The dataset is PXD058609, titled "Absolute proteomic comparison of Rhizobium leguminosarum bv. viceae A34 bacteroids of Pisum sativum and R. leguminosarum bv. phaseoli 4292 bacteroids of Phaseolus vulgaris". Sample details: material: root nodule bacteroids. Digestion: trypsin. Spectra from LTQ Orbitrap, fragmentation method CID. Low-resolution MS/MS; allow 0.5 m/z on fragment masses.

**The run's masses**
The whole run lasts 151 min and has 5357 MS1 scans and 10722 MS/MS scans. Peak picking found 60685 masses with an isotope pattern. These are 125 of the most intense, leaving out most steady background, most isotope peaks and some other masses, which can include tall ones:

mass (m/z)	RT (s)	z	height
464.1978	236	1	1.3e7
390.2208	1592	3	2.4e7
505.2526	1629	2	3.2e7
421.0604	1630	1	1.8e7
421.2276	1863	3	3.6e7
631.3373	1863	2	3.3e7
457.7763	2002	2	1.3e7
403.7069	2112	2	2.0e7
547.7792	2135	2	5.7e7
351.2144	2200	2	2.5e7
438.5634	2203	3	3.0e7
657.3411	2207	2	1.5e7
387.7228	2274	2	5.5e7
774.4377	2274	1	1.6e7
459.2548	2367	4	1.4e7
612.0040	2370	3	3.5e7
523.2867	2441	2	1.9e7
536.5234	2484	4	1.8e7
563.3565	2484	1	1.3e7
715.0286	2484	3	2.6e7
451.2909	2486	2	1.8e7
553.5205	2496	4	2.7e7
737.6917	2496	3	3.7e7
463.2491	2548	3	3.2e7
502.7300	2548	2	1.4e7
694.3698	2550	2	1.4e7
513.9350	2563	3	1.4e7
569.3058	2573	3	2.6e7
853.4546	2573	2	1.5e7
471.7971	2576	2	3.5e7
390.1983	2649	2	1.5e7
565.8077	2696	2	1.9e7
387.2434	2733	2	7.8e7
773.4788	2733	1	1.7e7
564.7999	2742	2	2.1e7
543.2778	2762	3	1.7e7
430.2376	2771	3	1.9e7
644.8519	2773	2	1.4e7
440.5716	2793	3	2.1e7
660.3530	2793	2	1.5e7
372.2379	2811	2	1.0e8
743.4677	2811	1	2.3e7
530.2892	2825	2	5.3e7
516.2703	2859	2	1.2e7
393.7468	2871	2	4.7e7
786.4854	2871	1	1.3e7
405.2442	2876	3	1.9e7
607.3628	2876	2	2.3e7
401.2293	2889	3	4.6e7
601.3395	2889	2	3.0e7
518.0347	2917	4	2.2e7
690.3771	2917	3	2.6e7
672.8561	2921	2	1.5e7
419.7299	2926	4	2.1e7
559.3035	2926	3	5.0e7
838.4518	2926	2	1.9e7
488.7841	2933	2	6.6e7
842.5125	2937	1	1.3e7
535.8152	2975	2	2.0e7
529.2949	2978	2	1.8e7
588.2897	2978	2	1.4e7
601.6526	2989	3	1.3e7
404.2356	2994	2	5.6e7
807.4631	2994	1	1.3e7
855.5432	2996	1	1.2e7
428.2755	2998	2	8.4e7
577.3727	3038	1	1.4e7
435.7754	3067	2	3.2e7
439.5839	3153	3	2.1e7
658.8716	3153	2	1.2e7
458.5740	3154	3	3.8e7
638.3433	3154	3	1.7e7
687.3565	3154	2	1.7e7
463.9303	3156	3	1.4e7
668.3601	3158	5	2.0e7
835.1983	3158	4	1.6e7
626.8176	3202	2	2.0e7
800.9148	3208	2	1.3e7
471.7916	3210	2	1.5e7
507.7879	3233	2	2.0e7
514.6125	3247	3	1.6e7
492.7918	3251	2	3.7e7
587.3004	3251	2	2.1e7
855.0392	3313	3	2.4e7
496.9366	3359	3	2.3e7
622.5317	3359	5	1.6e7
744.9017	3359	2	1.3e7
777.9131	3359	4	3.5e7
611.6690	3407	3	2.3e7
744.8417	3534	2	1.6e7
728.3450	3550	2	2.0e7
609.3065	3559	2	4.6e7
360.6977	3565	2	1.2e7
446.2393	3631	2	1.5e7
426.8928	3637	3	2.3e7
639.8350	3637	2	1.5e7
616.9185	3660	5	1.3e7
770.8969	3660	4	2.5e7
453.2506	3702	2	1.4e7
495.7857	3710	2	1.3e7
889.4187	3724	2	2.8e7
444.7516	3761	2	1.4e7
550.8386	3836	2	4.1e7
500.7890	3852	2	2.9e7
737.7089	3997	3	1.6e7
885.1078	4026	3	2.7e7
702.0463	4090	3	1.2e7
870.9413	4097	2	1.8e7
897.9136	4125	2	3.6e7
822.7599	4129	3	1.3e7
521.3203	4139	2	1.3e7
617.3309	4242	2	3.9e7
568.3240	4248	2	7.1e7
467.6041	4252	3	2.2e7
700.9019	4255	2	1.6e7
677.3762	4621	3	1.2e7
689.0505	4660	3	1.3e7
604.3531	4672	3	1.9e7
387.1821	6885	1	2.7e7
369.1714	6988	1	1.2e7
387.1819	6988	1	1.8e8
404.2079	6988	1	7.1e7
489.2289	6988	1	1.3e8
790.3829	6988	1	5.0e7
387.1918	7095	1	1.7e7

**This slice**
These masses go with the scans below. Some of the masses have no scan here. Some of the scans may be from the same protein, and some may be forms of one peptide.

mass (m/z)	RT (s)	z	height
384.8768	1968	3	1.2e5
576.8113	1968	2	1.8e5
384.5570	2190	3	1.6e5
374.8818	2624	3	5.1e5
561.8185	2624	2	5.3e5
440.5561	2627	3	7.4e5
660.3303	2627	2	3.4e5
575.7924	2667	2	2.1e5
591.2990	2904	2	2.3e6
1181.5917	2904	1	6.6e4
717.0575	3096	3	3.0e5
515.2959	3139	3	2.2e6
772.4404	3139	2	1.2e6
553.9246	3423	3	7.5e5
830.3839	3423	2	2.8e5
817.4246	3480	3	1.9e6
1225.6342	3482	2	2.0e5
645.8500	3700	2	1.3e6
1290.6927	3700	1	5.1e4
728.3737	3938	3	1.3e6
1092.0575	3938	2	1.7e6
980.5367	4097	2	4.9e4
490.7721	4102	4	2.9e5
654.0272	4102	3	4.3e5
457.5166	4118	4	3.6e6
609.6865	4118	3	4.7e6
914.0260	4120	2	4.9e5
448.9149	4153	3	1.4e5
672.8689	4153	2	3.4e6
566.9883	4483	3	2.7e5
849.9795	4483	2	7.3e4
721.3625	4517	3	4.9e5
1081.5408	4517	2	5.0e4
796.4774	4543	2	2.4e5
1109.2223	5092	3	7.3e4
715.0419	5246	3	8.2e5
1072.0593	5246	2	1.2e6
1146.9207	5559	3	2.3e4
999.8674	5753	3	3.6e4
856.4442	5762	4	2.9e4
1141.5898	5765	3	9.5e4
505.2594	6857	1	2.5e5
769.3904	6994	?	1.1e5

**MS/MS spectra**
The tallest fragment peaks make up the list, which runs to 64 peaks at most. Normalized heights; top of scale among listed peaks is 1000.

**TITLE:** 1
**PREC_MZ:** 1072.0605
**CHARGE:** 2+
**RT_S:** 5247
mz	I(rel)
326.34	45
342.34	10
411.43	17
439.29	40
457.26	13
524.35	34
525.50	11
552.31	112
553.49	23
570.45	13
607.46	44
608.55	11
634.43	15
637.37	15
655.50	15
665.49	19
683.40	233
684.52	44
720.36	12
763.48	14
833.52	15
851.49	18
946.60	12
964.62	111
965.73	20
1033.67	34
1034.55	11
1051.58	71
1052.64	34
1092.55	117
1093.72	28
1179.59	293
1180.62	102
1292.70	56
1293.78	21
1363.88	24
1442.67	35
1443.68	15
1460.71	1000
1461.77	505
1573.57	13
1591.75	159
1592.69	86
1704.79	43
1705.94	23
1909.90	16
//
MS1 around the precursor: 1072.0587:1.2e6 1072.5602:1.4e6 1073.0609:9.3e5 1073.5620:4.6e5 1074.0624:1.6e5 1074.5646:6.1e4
Candidates:
#1 PIDILMPALSPTMEEGTLSK - 0.99
Peak labels:
  1460.71 y(14)
  1461.77 y(14)+i
  1179.59 y(11)
  683.40 b(6)
  1591.75 y(15)
  1092.55 y(10)
  552.31 b(5)
  964.62 b(9)
  1180.62 y(11)+i
  1592.69 y(15)+i
  1051.58 b(10)
  1292.70 y(12)
  326.34 b(3)
  684.52 b(6)+i
  1704.79 y(16)
  439.29 b(4)
  1442.67 y(14)-H2O
  524.35 a(5)
  1052.64 b(10)+i
  1033.67 b(10)-H2O
  1093.72 y(10)+i
  1705.94 y(16)+i
  553.49 b(5)+i
  1293.78 y(12)+i
  965.73 b(9)+i
  851.49 b(8)
  1909.90 b(18)
  833.52 b(8)-H2O
  634.43 y(6)
  946.60 b(9)-H2O

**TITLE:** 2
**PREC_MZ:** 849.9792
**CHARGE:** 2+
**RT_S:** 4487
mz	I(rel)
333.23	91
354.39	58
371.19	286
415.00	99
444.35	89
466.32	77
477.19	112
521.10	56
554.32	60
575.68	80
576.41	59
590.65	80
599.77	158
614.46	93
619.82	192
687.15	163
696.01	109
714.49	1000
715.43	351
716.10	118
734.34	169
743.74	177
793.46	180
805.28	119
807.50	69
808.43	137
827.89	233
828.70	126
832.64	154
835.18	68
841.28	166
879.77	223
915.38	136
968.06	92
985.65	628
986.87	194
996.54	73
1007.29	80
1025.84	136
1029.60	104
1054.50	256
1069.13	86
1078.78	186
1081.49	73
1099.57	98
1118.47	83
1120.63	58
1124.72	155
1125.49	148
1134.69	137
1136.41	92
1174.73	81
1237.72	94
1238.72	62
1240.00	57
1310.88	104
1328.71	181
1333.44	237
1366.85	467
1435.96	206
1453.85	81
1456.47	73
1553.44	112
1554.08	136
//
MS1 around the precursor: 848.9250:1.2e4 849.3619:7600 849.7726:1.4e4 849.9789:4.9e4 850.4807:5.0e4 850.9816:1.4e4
Candidates:
#1 TIRPMDLPTVIESVK - 0.99
Peak labels:
  714.49 b(6)
  985.65 y(9)
  1366.85 b(12)
  715.43 b(6)+i
  371.19 b(3)
  1435.96 b(13)-H2O
  1328.71 y(12)
  841.28 precursor-H2O^2
  1124.72 b(10)
  1025.84 b(9)
  1310.88 y(12)-H2O
  1237.72 b(11)
  333.23 y(3)
  444.35 y(4)-H2O
  1453.85 b(13)
  575.68 y(5)
  1238.72 b(11)+i
  354.39 b(3)-NH3

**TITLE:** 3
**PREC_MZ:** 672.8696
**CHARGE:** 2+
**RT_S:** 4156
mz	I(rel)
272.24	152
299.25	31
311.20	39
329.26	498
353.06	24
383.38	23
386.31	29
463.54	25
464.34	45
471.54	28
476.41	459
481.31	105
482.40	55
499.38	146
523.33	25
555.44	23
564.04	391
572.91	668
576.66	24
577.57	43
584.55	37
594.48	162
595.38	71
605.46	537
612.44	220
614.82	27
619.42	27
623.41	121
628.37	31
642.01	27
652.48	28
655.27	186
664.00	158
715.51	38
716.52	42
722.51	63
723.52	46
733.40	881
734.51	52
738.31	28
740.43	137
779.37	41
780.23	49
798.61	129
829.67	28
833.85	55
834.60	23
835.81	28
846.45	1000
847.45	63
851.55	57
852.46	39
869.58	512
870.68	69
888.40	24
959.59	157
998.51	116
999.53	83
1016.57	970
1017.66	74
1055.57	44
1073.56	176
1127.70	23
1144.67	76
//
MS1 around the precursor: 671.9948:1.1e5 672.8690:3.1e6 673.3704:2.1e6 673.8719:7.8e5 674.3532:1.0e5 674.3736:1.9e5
Candidates:
#1 VTQGLLQEFGPR - 0.99
Peak labels:
  846.45 y(7)
  1016.57 y(9)
  733.40 y(6)
  572.91 y(10)^2
  605.46 y(5)
  869.58 b(8)
  329.26 y(3) or b(3)
  476.41 y(4)
  564.04 y(10)-H2O^2
  612.44 b(6)
  1073.56 b(10)
  594.48 b(6)-H2O
  664.00 precursor-H2O^2
  959.59 y(8)
  272.24 y(2)
  499.38 b(5)
  740.43 b(7)
  623.41 y(11)^2
  998.51 b(9)-H2O or y(9)-H2O
  481.31 b(5)-H2O
  1144.67 y(10)
  1017.66 y(9)+i
  870.68 b(8)+i
  722.51 b(7)-H2O
  847.45 y(7)+i
  851.55 b(8)-H2O
  734.51 y(6)+i
  1055.57 b(10)-H2O
  715.51 y(6)-H2O
  386.31 b(4)
  1127.70 y(10)-NH3

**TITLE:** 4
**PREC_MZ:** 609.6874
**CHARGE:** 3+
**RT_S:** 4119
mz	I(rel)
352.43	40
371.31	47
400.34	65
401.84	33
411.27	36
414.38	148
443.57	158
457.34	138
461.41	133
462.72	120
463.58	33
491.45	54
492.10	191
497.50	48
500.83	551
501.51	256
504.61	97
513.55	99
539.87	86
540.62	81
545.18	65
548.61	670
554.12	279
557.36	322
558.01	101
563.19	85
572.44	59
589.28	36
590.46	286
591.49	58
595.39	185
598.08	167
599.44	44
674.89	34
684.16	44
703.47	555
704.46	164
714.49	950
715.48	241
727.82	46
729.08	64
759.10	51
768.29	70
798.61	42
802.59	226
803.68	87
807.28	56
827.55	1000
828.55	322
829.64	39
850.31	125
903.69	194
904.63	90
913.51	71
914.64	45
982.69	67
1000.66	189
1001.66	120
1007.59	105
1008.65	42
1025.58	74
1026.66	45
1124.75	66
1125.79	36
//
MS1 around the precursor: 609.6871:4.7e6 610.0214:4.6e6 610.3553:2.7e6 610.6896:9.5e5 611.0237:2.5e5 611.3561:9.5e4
Against scan 2, this peptide measures about 128.10 Da heavier. Recurring here: scan 2's b(3), b(6), b(9) and b(10). Moved by the same mass: scan 2's y(3) to 461.41 (y(4) here), y(5) to 703.47 (y(6) here).
Candidates:
#1 TIRPMDLPTVIESVKK - 0.99
Peak labels:
  827.55 b(7)
  714.49 b(6)
  548.61 y(10)-H2O^2
  703.47 y(6)
  500.83 y(9)^2
  828.55 b(7)+i
  557.36 y(10)^2
  590.46 y(5)
  554.12 b(10)-H2O^2
  715.48 b(6)+i
  802.59 y(7)
  903.69 y(8)
  492.10 y(9)-H2O^2
  1000.66 y(9)
  704.46 y(6)+i
  414.38 b(7)^2
  461.41 y(4)
  462.72 b(8)^2
  1001.66 y(9)+i
  1007.59 b(9)-H2O
  513.55 b(9)^2
  504.61 b(9)-H2O^2
  904.63 y(8)+i
  803.68 y(7)+i
  563.19 b(10)^2
  1025.58 b(9)
  982.69 y(9)-H2O
  1124.75 b(10)
  729.08 y(13)^2
  572.44 y(5)-H2O
  591.49 y(5)+i
  807.28 y(14)^2
  371.31 b(3)
  1026.66 b(9)+i
  684.16 b(12)^2
  599.44 b(5)
  352.43 y(6)^2
  1125.79 b(10)+i
  401.84 y(7)^2

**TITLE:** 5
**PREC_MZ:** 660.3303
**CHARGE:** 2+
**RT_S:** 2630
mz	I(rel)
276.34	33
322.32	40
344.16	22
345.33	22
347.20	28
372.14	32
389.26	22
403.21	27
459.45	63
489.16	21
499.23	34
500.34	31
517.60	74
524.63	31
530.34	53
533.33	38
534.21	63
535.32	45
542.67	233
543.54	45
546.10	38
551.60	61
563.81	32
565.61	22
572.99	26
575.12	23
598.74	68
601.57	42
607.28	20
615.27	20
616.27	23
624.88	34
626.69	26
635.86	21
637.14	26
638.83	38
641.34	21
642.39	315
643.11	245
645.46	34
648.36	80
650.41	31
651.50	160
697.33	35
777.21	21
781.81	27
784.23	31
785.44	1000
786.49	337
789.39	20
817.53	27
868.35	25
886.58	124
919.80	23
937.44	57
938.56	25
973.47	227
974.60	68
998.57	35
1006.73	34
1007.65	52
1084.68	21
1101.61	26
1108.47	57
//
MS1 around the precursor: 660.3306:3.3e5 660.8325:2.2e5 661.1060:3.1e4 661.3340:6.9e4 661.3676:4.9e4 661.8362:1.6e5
Candidates:
#1 AFQSTPSAAHFR - 0.99
Peak labels:
  785.44 y(7)
  786.49 y(7)+i
  542.67 y(10)-H2O^2
  973.47 y(9)
  651.50 precursor-H2O^2
  886.58 y(8)
  974.60 y(9)+i
  459.45 y(3)
  530.34 y(4)
  322.32 y(2)
  998.57 b(10)
  347.20 b(3)
  1101.61 y(10)
  1084.68 y(10)-NH3
  615.27 b(6)-NH3

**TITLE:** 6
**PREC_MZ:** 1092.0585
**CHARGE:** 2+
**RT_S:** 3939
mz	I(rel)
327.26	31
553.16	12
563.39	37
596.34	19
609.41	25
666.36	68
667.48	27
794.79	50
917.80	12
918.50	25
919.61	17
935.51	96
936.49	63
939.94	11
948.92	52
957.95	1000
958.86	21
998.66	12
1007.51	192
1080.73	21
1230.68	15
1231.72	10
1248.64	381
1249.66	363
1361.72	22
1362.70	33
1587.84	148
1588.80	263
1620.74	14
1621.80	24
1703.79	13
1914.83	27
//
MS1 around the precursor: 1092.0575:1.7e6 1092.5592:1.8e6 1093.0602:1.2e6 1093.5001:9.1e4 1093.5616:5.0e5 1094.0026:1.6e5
Candidates:
#1 AVVPNDPEIPAGTEMVSTTVR - 0.90
Peak labels:
  957.95 y(18)^2
  1248.64 y(12)
  1249.66 y(12)+i
  1587.84 y(15)
  935.51 b(9)
  936.49 b(9)+i
  563.39 y(5)
  1362.70 a(14)
  918.50 b(9)-NH3
  1361.72 y(13)
  1080.73 y(10)
  596.34 b(6)
  919.61 b(9)-NH3+i
  1230.68 y(12)-H2O
  1620.74 b(16)

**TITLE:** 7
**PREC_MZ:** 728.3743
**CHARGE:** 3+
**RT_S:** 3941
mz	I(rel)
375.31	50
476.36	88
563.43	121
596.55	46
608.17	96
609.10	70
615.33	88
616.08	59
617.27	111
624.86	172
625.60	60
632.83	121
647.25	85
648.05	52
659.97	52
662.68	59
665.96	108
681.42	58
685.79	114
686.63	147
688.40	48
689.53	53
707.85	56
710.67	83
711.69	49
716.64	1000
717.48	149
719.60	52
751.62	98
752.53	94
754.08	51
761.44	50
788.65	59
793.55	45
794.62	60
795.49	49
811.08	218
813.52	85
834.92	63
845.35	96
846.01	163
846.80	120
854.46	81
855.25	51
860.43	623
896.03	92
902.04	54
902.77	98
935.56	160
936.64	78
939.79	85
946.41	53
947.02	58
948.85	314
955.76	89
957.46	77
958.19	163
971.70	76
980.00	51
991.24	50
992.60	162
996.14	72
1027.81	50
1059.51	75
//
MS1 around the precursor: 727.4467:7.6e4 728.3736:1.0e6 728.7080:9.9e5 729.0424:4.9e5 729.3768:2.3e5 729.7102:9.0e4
Same neutral mass as scan 6, in a different charge state and at about the same time. Recurring here: scan 6's b(6), b(9), y(5) and y(18)^2.
Candidates:
#1 AVVPNDPEIPAGTEMVSTTVR - 0.90
Peak labels:
  811.08 b(16)^2
  624.86 y(12)^2
  935.56 b(9)
  563.43 y(5)
  896.03 b(18)-H2O^2
  955.76 b(19)^2
  476.36 y(4)
  854.46 b(17)^2
  936.64 b(9)+i
  957.46 y(18)^2
  681.42 y(13)^2
  761.44 b(15)^2
  375.31 y(3)
  596.55 b(6)
  793.55 y(7)

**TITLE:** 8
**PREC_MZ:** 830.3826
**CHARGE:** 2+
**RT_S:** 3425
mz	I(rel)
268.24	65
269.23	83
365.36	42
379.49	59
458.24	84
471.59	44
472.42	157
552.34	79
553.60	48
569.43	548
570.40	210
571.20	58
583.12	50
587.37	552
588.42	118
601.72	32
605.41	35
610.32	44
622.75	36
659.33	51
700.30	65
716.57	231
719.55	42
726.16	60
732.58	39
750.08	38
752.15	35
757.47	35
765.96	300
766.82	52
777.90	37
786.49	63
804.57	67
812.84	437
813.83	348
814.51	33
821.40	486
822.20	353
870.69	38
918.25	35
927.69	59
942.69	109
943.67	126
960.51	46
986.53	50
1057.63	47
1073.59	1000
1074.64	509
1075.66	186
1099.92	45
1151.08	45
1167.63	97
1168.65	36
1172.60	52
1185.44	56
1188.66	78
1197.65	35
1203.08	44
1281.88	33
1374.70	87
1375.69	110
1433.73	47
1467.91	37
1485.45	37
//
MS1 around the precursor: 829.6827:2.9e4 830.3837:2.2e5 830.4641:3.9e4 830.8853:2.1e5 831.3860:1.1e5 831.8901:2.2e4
Candidates:
#1 ERGEDMPEIQNWR - 0.99
Peak labels:
  1073.59 y(8)
  587.37 b(5)
  569.43 b(5)-H2O
  1074.64 y(8)+i
  821.40 precursor-H2O^2
  765.96 y(12)^2
  716.57 y(5)
  472.42 b(4)
  588.42 b(5)+i
  942.69 y(7)
  1167.63 b(10)-H2O
  1374.70 y(11)
  458.24 y(3)-NH3
  269.23 b(2)-NH3
  1188.66 y(9)
  700.30 b(6)-H2O
  268.24 b(2)-H2O
  1057.63 b(9)

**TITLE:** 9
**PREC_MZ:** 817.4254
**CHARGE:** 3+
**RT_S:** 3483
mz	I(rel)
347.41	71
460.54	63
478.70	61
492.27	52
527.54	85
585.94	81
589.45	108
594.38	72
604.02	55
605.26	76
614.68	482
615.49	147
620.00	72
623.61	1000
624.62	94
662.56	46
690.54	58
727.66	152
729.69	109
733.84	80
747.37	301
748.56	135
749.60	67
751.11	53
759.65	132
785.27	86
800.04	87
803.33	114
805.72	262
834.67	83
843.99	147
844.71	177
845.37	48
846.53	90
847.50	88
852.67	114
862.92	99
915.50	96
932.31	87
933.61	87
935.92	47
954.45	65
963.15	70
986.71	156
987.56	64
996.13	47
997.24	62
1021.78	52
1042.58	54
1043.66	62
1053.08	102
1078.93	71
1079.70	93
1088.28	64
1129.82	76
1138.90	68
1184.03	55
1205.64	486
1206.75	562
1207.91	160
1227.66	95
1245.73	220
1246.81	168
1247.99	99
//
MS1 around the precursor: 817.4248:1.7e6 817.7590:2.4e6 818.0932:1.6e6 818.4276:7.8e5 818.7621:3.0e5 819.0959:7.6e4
Candidates:
#1 TGRLVTVEEGYPQSSVGTEIATR - 0.99
Peak labels:
  623.61 y(12)^2
  1205.64 b(11)
  614.68 y(12)-H2O^2
  747.37 y(7)
  1245.73 y(12)
  1246.81 y(12)+i
  727.66 b(7)
  748.56 y(7)+i
  759.65 b(14)^2
  852.67 b(16)^2
  803.33 b(15)^2
  589.45 y(5)
  915.50 y(9)-H2O
  846.53 y(8)
  933.61 y(9)
  527.54 b(5)
  1129.82 b(22)-H2O^2
  594.38 b(11)-H2O^2
  347.41 y(3)
  1138.90 b(22)^2
  1088.28 b(21)^2
  460.54 y(4)
  1043.66 b(20)-H2O^2
  690.54 y(6)
  1042.58 b(10)
  996.13 b(19)^2

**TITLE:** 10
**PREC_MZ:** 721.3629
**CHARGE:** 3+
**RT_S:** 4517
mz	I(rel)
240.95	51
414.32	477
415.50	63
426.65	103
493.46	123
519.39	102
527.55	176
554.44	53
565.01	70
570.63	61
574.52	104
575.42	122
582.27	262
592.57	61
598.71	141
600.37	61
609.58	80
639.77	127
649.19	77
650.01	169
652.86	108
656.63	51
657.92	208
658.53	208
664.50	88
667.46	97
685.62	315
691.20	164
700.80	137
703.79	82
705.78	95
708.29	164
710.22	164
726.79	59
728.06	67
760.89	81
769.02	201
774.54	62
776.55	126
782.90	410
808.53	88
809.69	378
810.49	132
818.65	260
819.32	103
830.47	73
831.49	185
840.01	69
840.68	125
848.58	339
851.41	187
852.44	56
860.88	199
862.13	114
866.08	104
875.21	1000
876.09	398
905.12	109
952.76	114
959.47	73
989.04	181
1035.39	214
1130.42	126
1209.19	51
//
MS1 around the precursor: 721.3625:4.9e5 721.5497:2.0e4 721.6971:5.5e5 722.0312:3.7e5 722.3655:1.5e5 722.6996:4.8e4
Candidates:
#1 VGAQHSQDYAAWYSAIPGLK - 0.90
Peak labels:
  875.21 b(16)^2
  414.32 y(4)
  782.90 b(14)^2
  809.69 b(15)-H2O^2
  848.58 y(8)
  685.62 y(7)
  818.65 b(15)^2
  657.92 b(12)^2
  831.49 y(8)-NH3
  527.55 y(5)
  708.29 b(7)
  598.71 y(6)
  493.46 b(5)
  866.08 b(16)-H2O^2
  667.46 y(7)-H2O
  830.47 y(8)-H2O
  565.01 b(11)^2
  728.06 y(13)^2
  415.50 y(4)+i

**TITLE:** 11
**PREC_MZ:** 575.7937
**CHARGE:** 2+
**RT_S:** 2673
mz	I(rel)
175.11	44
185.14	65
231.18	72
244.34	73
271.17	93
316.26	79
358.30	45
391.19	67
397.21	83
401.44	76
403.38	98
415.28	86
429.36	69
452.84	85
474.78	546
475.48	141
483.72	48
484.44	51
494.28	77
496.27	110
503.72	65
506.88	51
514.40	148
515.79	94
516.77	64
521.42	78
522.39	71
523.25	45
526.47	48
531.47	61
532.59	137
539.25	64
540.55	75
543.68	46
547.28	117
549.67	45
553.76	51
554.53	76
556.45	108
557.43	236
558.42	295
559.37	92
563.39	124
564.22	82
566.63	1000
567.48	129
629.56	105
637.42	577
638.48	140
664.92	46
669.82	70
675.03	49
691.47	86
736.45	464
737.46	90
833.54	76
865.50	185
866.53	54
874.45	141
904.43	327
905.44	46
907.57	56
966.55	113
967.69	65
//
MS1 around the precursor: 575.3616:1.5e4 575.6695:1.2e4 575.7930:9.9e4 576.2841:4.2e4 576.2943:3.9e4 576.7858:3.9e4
Candidates:
#1 SPTEVAYVER - 0.99
Peak labels:
  566.63 precursor-H2O^2
  637.42 y(5)
  474.78 y(8)-H2O^2
  736.45 y(6)
  865.50 y(7)
  514.40 b(5)
  638.48 y(5)+i
  532.59 y(9)^2
  966.55 y(8)
  496.27 b(5)-H2O
  403.38 y(3)
  737.46 y(6)+i
  415.28 b(4)
  397.21 b(4)-H2O
  967.69 y(8)+i
  185.14 b(2)
  866.53 y(7)+i
  175.11 y(1)

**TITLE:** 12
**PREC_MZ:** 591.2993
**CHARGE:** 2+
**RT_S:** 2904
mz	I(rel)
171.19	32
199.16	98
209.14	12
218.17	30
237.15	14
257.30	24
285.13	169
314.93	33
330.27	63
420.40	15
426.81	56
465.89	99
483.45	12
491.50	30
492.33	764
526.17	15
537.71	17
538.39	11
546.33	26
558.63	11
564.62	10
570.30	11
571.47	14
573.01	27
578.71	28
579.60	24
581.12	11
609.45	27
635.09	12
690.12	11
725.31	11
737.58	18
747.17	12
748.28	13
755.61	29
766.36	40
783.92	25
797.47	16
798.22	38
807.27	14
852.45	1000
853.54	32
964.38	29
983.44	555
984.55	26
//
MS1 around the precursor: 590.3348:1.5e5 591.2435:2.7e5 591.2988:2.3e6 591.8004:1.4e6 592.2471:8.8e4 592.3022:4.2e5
Candidates:
#1 VVMPYTASDAK - 0.99
Peak labels:
  852.45 y(8)
  492.33 y(9)^2
  983.44 y(9)
  199.16 b(2)
  330.27 b(3)
  426.81 y(8)^2
  853.54 y(8)+i
  171.19 a(2)
  218.17 y(2)
  964.38 b(9)
  984.55 y(9)+i

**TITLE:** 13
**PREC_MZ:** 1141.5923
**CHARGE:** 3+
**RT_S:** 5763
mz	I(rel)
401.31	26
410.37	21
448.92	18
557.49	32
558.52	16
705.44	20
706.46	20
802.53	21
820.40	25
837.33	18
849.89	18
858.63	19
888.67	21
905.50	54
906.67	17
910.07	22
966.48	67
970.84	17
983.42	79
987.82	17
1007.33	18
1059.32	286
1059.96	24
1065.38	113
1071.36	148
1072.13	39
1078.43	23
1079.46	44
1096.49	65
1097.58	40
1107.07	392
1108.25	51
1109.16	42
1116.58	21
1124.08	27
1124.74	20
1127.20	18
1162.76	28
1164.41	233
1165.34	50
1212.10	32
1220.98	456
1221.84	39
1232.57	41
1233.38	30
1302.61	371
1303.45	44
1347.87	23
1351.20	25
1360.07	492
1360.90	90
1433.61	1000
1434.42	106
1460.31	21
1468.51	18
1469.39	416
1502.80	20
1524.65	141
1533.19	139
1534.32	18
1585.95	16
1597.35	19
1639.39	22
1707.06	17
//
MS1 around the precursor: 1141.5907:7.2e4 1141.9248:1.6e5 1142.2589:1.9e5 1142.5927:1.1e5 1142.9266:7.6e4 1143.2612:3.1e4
Candidates:
#1 VMQQAFDYLDAPILTIAGKDVPMPYAANLEK - 0.99
Peak labels:
  1433.61 y(26)^2
  1360.07 y(25)^2
  1220.98 y(23)^2
  1107.07 y(21)^2
  1302.61 y(24)^2
  1059.32 y(29)-NH3^3 or y(29)-H2O^3
  1164.41 y(22)^2
  1071.36 y(20)^2
  1533.19 y(28)^2
  1065.38 y(29)^3
  983.42 b(8)
  1096.49 b(9)
  905.50 y(8)
  1079.46 b(9)-NH3
  1232.57 y(11)
  1233.38 y(11)+i
  820.40 b(7)
  1078.43 b(9)-H2O
  802.53 y(15)^2
  1116.58 y(10)-NH3
  906.67 y(8)+i

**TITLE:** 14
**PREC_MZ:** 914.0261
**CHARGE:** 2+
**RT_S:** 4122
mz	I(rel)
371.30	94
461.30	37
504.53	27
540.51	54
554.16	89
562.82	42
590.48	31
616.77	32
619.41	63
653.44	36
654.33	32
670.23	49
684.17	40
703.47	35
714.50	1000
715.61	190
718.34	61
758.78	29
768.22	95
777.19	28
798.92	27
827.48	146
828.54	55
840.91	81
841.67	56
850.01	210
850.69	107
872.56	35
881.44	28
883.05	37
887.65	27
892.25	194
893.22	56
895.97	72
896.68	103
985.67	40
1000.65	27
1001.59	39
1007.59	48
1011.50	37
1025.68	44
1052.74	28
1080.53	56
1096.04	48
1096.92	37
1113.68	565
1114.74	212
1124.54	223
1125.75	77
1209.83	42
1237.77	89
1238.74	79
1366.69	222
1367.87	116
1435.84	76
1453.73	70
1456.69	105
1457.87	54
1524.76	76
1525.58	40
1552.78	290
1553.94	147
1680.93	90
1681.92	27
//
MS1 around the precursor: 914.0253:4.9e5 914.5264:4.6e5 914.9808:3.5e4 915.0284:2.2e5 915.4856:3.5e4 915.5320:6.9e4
Same neutral mass as scan 4, in a different charge state and at about the same time. Recurring here: that scan's b(6), b(7), b(9), b(10), y(4), y(5), y(6) and y(9).
Candidates:
#1 TIRPMDLPTVIESVKK - 0.99
Peak labels:
  714.50 b(6)
  1113.68 y(10)
  1552.78 b(14)
  1124.54 b(10)
  1366.69 b(12)
  1114.74 y(10)+i
  715.61 b(6)+i
  1553.94 b(14)+i
  827.48 b(7)
  1367.87 b(12)+i
  1456.69 y(13)
  371.30 b(3)
  1680.93 b(15)
  1237.77 b(11)
  840.91 b(15)^2
  1238.74 b(11)+i
  1435.84 b(13)-H2O
  1524.76 a(14)
  1453.73 b(13)
  828.54 b(7)+i
  1457.87 y(13)+i
  1007.59 b(9)-H2O
  1025.68 b(9)
  461.30 y(4)
  703.47 y(6)
  590.48 y(5)
  1000.65 y(9)
  1681.92 b(15)+i

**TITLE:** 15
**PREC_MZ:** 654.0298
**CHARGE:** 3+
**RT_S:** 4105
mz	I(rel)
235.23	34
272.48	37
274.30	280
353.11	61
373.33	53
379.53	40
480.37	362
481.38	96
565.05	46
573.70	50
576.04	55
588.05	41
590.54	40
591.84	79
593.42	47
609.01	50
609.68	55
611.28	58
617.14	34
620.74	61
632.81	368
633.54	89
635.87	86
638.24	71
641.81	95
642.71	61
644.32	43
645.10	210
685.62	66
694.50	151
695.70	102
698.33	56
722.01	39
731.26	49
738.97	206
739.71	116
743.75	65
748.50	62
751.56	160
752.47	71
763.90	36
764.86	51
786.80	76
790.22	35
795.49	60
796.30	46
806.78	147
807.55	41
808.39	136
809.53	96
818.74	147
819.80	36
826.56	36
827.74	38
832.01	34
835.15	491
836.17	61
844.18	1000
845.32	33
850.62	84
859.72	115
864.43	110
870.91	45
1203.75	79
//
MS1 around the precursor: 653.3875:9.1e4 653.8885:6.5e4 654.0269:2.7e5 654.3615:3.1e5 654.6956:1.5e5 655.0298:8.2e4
Candidates:
#1 ELQLPDIRDHAVAIDVR - 0.99
Peak labels:
  844.18 b(15)^2
  835.15 b(15)-H2O^2
  632.81 y(11)^2
  274.30 y(2)
  645.10 b(11)^2
  738.97 y(13)^2
  694.50 b(12)^2
  859.72 y(15)^2
  635.87 b(11)-H2O^2
  850.62 y(15)-H2O^2
  353.11 b(3)-H2O
  795.49 y(14)^2

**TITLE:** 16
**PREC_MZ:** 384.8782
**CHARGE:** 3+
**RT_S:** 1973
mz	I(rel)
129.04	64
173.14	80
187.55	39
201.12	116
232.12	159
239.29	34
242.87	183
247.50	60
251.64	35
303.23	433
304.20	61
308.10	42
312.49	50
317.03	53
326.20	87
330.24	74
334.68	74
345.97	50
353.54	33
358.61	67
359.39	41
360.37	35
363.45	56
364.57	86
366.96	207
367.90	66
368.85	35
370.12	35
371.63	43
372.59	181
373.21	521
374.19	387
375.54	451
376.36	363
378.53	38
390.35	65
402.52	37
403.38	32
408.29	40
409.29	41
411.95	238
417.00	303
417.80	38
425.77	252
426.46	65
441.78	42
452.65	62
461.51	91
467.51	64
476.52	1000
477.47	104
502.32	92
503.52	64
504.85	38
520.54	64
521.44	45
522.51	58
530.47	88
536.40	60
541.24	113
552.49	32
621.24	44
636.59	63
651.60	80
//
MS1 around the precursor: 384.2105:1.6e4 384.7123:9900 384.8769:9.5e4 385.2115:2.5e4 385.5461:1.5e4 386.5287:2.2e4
Candidates:
#1 TAHVIEQAAGR - 0.95
Peak labels:
  303.23 y(3)
  417.00 b(8)-H2O^2
  425.77 b(8)^2
  372.59 y(7)^2
  232.12 y(2)
  502.32 y(5)
  461.51 b(9)^2
  326.20 b(6)^2
  173.14 b(2)
  409.29 b(4)
  251.64 y(5)^2

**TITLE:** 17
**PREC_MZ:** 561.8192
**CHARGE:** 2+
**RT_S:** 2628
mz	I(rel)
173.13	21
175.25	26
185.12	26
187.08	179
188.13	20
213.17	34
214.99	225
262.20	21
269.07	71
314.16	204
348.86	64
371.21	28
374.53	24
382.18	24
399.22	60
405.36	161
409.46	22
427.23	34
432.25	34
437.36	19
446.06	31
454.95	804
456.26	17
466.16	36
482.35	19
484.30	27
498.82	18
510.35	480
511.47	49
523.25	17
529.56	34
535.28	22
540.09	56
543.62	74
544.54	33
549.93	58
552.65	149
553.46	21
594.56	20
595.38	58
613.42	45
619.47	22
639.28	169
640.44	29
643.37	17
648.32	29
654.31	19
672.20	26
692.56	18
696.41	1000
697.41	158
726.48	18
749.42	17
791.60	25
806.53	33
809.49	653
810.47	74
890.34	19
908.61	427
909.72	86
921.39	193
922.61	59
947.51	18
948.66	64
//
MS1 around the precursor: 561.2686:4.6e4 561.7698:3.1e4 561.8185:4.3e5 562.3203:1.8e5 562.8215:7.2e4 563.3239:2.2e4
Candidates:
#1 TIVIGEPTHR - 0.99
Peak labels:
  696.41 y(6)
  454.95 y(8)^2
  809.49 y(7)
  510.35 y(4)
  908.61 y(8)
  214.99 b(2)
  314.16 b(3)
  187.08 a(2)
  639.28 y(5)
  405.36 y(7)^2
  697.41 y(6)+i
  552.65 precursor-H2O^2
  909.72 y(8)+i
  810.47 y(7)+i
  348.86 y(6)^2
  948.66 b(9)
  595.38 b(6)-H2O
  613.42 b(6)
  427.23 b(4)
  640.44 y(5)+i
  484.30 b(5)
  175.25 y(1)
  791.60 y(7)-H2O
  409.46 b(4)-H2O

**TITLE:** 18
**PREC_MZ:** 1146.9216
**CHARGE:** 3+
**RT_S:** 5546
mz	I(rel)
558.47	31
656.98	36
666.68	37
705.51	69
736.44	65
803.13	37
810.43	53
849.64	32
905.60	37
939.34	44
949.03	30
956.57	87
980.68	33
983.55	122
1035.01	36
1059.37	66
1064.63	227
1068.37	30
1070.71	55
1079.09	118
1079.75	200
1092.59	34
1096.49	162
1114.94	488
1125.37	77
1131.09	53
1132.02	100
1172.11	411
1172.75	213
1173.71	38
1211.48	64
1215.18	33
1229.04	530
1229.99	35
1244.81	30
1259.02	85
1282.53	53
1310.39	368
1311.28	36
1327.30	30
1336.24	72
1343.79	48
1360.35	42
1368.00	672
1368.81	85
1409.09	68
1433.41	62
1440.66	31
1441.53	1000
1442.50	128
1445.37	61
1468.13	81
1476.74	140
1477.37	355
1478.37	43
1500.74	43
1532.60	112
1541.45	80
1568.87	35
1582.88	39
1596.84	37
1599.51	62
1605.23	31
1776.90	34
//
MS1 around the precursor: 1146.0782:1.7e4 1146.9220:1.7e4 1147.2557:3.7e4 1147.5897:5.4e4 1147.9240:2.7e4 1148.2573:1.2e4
Against scan 13, the neutral mass is about 15.99 Da heavier. Shared peaks include that scan's b(8) and y(8). Shifted by that mass, divided by the ion's charge: that scan's y(15)^2 to 810.43, y(20)^2 to 1079.09, y(21)^2 to 1114.94, y(22)^2 to 1172.11, y(23)^2 to 1229.04.
Candidates:
#1 VMQQAFDYLDAPILTIAGKDVPM(+15.99)PYAANLEK - 0.90
Peak labels:
  1441.53 y(26)^2
  1368.00 y(25)^2
  1229.04 y(23)^2
  1114.94 y(21)^2
  1172.11 y(22)^2
  1310.39 y(24)^2
  1064.63 y(29)-H2O^3 or y(29)-NH3^3
  1096.49 b(9) or b(20)^2
  1476.74 y(27)^2
  983.55 b(8)
  1079.09 y(20)^2
  1259.02 b(23)-H2O^2
  705.51 b(6)
  1211.48 b(10)
  1433.41 b(26)^2
  810.43 y(15)^2
  1282.53 b(11)
  905.60 y(8)
  1605.23 y(29)^2
  558.47 b(5)

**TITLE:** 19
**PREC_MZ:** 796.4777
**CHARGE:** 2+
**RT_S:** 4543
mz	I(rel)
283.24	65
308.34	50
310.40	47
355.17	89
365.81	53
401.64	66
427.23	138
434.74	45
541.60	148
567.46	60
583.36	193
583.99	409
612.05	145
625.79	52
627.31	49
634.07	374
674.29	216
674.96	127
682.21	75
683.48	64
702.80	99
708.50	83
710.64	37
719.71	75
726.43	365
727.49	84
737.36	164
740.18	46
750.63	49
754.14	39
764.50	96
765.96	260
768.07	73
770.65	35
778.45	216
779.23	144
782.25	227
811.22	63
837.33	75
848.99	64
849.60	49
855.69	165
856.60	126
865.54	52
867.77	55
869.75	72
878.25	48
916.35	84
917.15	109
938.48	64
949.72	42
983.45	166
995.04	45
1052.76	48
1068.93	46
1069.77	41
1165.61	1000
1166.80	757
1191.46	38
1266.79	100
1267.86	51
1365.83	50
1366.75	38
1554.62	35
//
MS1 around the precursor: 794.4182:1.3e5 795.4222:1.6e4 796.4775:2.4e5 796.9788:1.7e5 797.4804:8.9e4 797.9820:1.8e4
Candidates:
#1 LLVTPNVEPEVIIR - 0.99
Peak labels:
  1165.61 y(10)
  1166.80 y(10)+i
  634.07 y(11)^2
  726.43 y(6)
  583.36 y(10)^2
  737.36 b(7)
  427.23 b(4)
  1266.79 y(11)
  727.49 y(6)+i
  708.50 y(6)-H2O
  683.48 y(12)^2
  1267.86 y(11)+i
  308.34 b(3)-H2O
  1365.83 y(12)
  1366.75 y(12)+i

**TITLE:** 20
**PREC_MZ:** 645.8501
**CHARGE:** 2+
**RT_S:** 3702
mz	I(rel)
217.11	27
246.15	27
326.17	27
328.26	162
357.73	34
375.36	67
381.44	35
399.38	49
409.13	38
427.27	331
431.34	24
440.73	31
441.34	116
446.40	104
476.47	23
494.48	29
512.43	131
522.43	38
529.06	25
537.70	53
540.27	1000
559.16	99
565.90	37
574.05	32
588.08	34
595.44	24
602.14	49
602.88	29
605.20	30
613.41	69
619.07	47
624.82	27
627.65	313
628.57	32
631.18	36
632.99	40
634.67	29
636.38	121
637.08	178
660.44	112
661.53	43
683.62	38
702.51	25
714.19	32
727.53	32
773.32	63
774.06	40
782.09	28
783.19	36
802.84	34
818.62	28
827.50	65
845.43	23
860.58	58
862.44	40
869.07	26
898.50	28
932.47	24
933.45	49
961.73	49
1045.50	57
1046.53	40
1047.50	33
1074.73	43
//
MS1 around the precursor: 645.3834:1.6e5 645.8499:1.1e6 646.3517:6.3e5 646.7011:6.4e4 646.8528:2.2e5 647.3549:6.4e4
Candidates:
#1 SELTSLTIAEAR - 0.99
Peak labels:
  637.08 precursor-H2O^2
  660.44 y(6)
  446.40 y(4)
  559.16 y(5)
  613.41 b(6)-H2O
  375.36 y(3)
  827.50 b(8)-H2O
  860.58 y(8)
  1045.50 b(10)
  961.73 y(9)
  1074.73 y(10)
  661.53 y(6)+i
  1046.53 b(10)+i
  898.50 b(9)-H2O
  217.11 b(2)
  246.15 y(2)
  431.34 b(4)
  845.43 b(8)

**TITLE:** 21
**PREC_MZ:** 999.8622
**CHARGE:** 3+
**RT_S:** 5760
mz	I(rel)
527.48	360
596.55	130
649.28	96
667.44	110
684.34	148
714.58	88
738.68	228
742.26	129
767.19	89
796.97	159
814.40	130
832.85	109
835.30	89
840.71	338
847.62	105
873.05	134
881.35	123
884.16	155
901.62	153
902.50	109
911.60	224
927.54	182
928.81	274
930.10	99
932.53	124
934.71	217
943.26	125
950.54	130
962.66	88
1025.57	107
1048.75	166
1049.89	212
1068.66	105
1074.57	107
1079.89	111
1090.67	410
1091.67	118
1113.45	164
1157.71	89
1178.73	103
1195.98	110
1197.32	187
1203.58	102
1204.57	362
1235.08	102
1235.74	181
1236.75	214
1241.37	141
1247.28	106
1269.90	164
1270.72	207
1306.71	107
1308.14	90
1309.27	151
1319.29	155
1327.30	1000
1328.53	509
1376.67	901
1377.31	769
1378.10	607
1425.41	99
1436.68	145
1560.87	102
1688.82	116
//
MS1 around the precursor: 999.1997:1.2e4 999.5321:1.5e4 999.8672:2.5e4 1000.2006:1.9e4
Candidates:
#1 AAIRDPNPVIFLENEILYGQHFDVPK with an M+2 precursor - 0.85
#2 AAIRDPNPVIFLEN(+0.98)EILYGQHFDVPK with an M+1 precursor - 0.05
The 1 Da shift has two readings: isotope or deamidation.
Peak labels, taking the likeliest candidate:
  1327.30 b(23)^2
  1376.67 b(24)^2
  1090.67 y(9)
  527.48 b(5)
  840.71 b(15)^2
  738.68 b(7)
  934.71 b(9)
  927.54 y(8)
  1269.90 b(22)^2
  901.62 y(15)^2
  596.55 a(6)
  1091.67 y(9)+i
  1425.41 b(25)^2
  767.19 b(14)-H2O^2

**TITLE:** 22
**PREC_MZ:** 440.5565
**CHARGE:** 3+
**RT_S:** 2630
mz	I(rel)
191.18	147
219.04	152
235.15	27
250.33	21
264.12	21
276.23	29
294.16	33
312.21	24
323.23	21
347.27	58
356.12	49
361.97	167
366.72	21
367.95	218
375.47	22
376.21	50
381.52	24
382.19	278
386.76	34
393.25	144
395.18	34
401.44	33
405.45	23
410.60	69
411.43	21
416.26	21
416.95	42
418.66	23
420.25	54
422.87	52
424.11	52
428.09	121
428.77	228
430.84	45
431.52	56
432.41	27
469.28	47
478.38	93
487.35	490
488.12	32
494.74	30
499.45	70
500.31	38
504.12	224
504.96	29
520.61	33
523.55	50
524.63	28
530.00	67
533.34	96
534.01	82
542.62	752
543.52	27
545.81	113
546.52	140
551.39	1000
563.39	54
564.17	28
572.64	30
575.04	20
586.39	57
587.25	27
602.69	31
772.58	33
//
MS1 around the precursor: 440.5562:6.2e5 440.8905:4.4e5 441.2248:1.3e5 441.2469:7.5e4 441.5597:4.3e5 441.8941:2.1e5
Candidates:
#1 AFQSTPSAAHFR - 0.90
Peak labels:
  551.39 y(10)^2
  487.35 y(9)^2
  367.95 y(10)^3
  219.04 b(2)
  191.18 a(2)
  393.25 y(7)^2
  478.38 y(9)-H2O^2

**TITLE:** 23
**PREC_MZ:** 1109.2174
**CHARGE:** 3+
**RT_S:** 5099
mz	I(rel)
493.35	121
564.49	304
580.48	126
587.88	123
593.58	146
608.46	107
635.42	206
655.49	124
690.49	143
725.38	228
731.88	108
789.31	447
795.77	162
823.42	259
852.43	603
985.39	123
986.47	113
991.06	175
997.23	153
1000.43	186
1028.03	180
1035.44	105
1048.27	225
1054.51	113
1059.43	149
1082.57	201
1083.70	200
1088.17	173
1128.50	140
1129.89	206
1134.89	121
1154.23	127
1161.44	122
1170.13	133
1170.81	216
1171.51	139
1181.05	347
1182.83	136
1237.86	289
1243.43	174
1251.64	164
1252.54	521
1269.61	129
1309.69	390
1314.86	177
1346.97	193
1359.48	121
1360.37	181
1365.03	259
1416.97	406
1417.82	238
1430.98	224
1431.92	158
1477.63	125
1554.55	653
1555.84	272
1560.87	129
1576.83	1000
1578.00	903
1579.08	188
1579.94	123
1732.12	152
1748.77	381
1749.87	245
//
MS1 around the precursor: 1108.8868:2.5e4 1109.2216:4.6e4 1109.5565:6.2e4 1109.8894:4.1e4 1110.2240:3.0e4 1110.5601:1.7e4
Candidates:
#1 VGAQHSQDYAAWYSAIPGLKVVMPYTASDAK with an M+1 precursor - 0.98
Peak labels:
  1576.83 y(15)
  1578.00 y(15)+i
  1554.55 b(29)^2
  852.43 y(8)
  789.31 y(15)^2
  1416.97 y(26)^2
  1309.69 y(12)
  1748.77 b(16)
  823.42 b(8)
  1749.87 b(16)+i
  1082.57 y(10)
  1251.64 y(23)^2
  997.23 y(19)-H2O^2
  1128.50 b(11)
  1171.51 b(22)^2
  1170.13 y(22)^2
  1477.63 b(13)
  655.49 y(12)^2
  587.88 y(17)^3
  493.35 b(5)
  1134.89 y(21)^2

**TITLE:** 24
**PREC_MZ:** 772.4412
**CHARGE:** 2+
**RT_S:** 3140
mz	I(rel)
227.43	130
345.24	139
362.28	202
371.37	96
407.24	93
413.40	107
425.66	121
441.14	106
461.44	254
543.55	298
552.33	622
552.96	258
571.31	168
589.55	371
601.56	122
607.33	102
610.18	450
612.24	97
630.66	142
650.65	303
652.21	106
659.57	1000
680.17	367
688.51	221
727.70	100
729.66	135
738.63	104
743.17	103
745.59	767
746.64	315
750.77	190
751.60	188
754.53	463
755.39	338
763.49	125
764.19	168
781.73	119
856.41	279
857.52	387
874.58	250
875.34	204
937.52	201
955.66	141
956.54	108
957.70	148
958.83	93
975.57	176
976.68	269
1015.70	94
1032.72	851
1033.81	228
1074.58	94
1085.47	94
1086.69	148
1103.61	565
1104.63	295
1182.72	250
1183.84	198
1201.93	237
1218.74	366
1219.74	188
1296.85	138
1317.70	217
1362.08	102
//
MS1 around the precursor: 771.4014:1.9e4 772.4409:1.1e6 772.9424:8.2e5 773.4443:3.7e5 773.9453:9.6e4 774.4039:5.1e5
Candidates:
#1 LLVDAGTEGVKVNTK - 0.99
Peak labels:
  659.57 y(13)^2
  1032.72 y(10)
  745.59 y(7)
  552.33 y(11)^2
  1103.61 y(11)
  610.18 y(12)^2
  589.55 y(5)
  1218.74 y(12)
  746.64 y(7)+i
  1104.63 y(11)+i
  856.41 b(9)
  461.44 y(4)
  874.58 y(8)
  1182.72 b(12)
  1033.81 y(10)+i
  688.51 y(6)
  1317.70 y(13)
  362.28 y(3)
  937.52 b(10)-H2O
  1183.84 b(12)+i
  1219.74 y(12)+i
  975.57 y(9)
  957.70 y(9)-H2O
  1086.69 y(11)-NH3
  955.66 b(10)
  345.24 y(3)-NH3
  1296.85 b(13)
  227.43 b(2)
  763.49 precursor-H2O^2
  956.54 b(10)+i
  413.40 a(4)
  441.14 b(4)
  1015.70 y(10)-NH3
  958.83 y(9)-H2O+i

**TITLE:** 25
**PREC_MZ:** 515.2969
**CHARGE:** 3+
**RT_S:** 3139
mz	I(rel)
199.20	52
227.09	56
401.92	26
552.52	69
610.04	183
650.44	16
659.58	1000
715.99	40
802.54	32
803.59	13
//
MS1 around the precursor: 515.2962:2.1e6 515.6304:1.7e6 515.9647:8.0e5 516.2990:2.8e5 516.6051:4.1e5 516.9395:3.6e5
Same neutral mass as scan 24, at another charge and at about the same time. Shared peaks include scan 24's b(2), y(11)^2, y(12)^2 and y(13)^2.
Candidates:
#1 LLVDAGTEGVKVNTK - 0.90
Peak labels:
  659.58 y(13)^2
  610.04 y(12)^2
  552.52 y(11)^2
  227.09 b(2)
  199.20 a(2)
  715.99 y(14)^2

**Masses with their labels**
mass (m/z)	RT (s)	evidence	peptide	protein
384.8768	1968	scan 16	TAHVIEQAAGR	gatA
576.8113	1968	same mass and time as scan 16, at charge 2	TAHVIEQAAGR	gatA
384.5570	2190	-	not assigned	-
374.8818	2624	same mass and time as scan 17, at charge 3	TIVIGEPTHR	Putative Xaa-Pro dipeptidase (A0A2K9Z636)
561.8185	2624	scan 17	TIVIGEPTHR	Putative Xaa-Pro dipeptidase (A0A2K9Z636)
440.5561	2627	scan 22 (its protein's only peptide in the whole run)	AFQSTPSAAHFR	DUF1579 domain-containing protein (A0A2Z4YJ35) (rests on one peptide)
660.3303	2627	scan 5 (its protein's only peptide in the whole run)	AFQSTPSAAHFR	DUF1579 domain-containing protein (A0A2Z4YJ35) (rests on one peptide)
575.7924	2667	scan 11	SPTEVAYVER	Putative Xaa-Pro dipeptidase (A0A2K9Z636)
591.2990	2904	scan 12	VVMPYTASDAK	Pyruvate dehydrogenase E1 component subunit beta (A0A4Q1TSD6)
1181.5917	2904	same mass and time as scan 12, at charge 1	VVMPYTASDAK	Pyruvate dehydrogenase E1 component subunit beta (A0A4Q1TSD6)
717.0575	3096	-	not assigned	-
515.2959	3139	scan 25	LLVDAGTEGVKVNTK	Pyruvate dehydrogenase E1 component subunit beta (A0A4Q1TSD6)
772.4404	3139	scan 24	LLVDAGTEGVKVNTK	Pyruvate dehydrogenase E1 component subunit beta (A0A4Q1TSD6)
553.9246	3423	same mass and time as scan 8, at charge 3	ERGEDMPEIQNWR	Probable phosphoketolase (A0A444IER3)
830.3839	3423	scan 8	ERGEDMPEIQNWR	Probable phosphoketolase (A0A444IER3)
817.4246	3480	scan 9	TGRLVTVEEGYPQSSVGTEIATR	Pyruvate dehydrogenase E1 component subunit beta (A0A4Q1TSD6)
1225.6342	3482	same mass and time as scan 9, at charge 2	TGRLVTVEEGYPQSSVGTEIATR	Pyruvate dehydrogenase E1 component subunit beta (A0A4Q1TSD6)
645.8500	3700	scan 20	SELTSLTIAEAR	gatA
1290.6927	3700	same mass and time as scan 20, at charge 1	SELTSLTIAEAR	gatA
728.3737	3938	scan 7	AVVPNDPEIPAGTEMVSTTVR	Pyruvate dehydrogenase E1 component subunit beta (A0A4Q1TSD6)
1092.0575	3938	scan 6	AVVPNDPEIPAGTEMVSTTVR	Pyruvate dehydrogenase E1 component subunit beta (A0A4Q1TSD6)
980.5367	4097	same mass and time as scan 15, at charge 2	ELQLPDIRDHAVAIDVR	Probable phosphoketolase (A0A444IER3)
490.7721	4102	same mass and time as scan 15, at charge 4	ELQLPDIRDHAVAIDVR	Probable phosphoketolase (A0A444IER3)
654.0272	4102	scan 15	ELQLPDIRDHAVAIDVR	Probable phosphoketolase (A0A444IER3)
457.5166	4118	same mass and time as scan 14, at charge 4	TIRPMDLPTVIESVKK	Pyruvate dehydrogenase E1 component subunit beta (A0A4Q1TSD6)
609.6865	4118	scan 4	TIRPMDLPTVIESVKK	Pyruvate dehydrogenase E1 component subunit beta (A0A4Q1TSD6)
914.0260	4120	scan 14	TIRPMDLPTVIESVKK	Pyruvate dehydrogenase E1 component subunit beta (A0A4Q1TSD6)
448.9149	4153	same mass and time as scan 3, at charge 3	VTQGLLQEFGPR	Pyruvate dehydrogenase E1 component subunit beta (A0A4Q1TSD6)
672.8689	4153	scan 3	VTQGLLQEFGPR	Pyruvate dehydrogenase E1 component subunit beta (A0A4Q1TSD6)
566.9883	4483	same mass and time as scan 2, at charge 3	TIRPMDLPTVIESVK	Pyruvate dehydrogenase E1 component subunit beta (A0A4Q1TSD6)
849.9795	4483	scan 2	TIRPMDLPTVIESVK	Pyruvate dehydrogenase E1 component subunit beta (A0A4Q1TSD6)
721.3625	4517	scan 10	VGAQHSQDYAAWYSAIPGLK	Pyruvate dehydrogenase E1 component subunit beta (A0A4Q1TSD6)
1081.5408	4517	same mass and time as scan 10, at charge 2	VGAQHSQDYAAWYSAIPGLK	Pyruvate dehydrogenase E1 component subunit beta (A0A4Q1TSD6)
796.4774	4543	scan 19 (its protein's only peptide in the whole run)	LLVTPNVEPEVIIR	2-dehydro-3-deoxy-6-phosphogalactonate aldolase (A0A154IE40) (rests on one peptide)
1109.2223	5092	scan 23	VGAQHSQDYAAWYSAIPGLKVVMPYTASDAK with an M+1 precursor	Pyruvate dehydrogenase E1 component subunit beta (A0A4Q1TSD6)
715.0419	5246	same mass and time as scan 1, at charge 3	PIDILMPALSPTMEEGTLSK	Pyruvate dehydrogenase E1 component subunit beta (A0A4Q1TSD6)
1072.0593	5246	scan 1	PIDILMPALSPTMEEGTLSK	Pyruvate dehydrogenase E1 component subunit beta (A0A4Q1TSD6)
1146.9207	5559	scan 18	VMQQAFDYLDAPILTIAGKDVPM(+15.99)PYAANLEK	Pyruvate dehydrogenase E1 component subunit beta (A0A4Q1TSD6)
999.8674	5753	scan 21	AAIRDPNPVIFLENEILYGQHFDVPK with an M+2 precursor	Pyruvate dehydrogenase E1 component subunit beta (A0A4Q1TSD6)
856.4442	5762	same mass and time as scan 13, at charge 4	VMQQAFDYLDAPILTIAGKDVPMPYAANLEK	Pyruvate dehydrogenase E1 component subunit beta (A0A4Q1TSD6)
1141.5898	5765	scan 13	VMQQAFDYLDAPILTIAGKDVPMPYAANLEK	Pyruvate dehydrogenase E1 component subunit beta (A0A4Q1TSD6)
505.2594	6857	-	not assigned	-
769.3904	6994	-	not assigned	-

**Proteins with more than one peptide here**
- Scans 1, 2, 3, 4, 6, 7, 9, 10, 12, 13, 14, 18, 21, 23, 24 and 25: 12 peptides of Pyruvate dehydrogenase E1 component subunit beta (B5P46_23210, A0A4Q1TSD6). These scans cover residues 2-21, 59-73, 122-142, 175-186, 260-290, 295-320 and 373-442 of its 461 residues.
- Scans 8 and 15: 2 peptides of Probable phosphoketolase (GUK36_31700, A0A444IER3). These scans cover residues 375-391 and 777-789 of its 797 residues.
- Scans 11 and 17: 2 peptides of Putative Xaa-Pro dipeptidase (CUJ84_Chr003356, A0A2K9Z636). These scans cover residues 157-166 and 255-264 of its 386 residues.
- Scans 16 and 20: 2 peptides of Glutamyl-tRNA(Gln) amidotransferase subunit A (gatA, B5ZMJ0). These scans cover residues 2-13 and 476-486 of its 493 residues.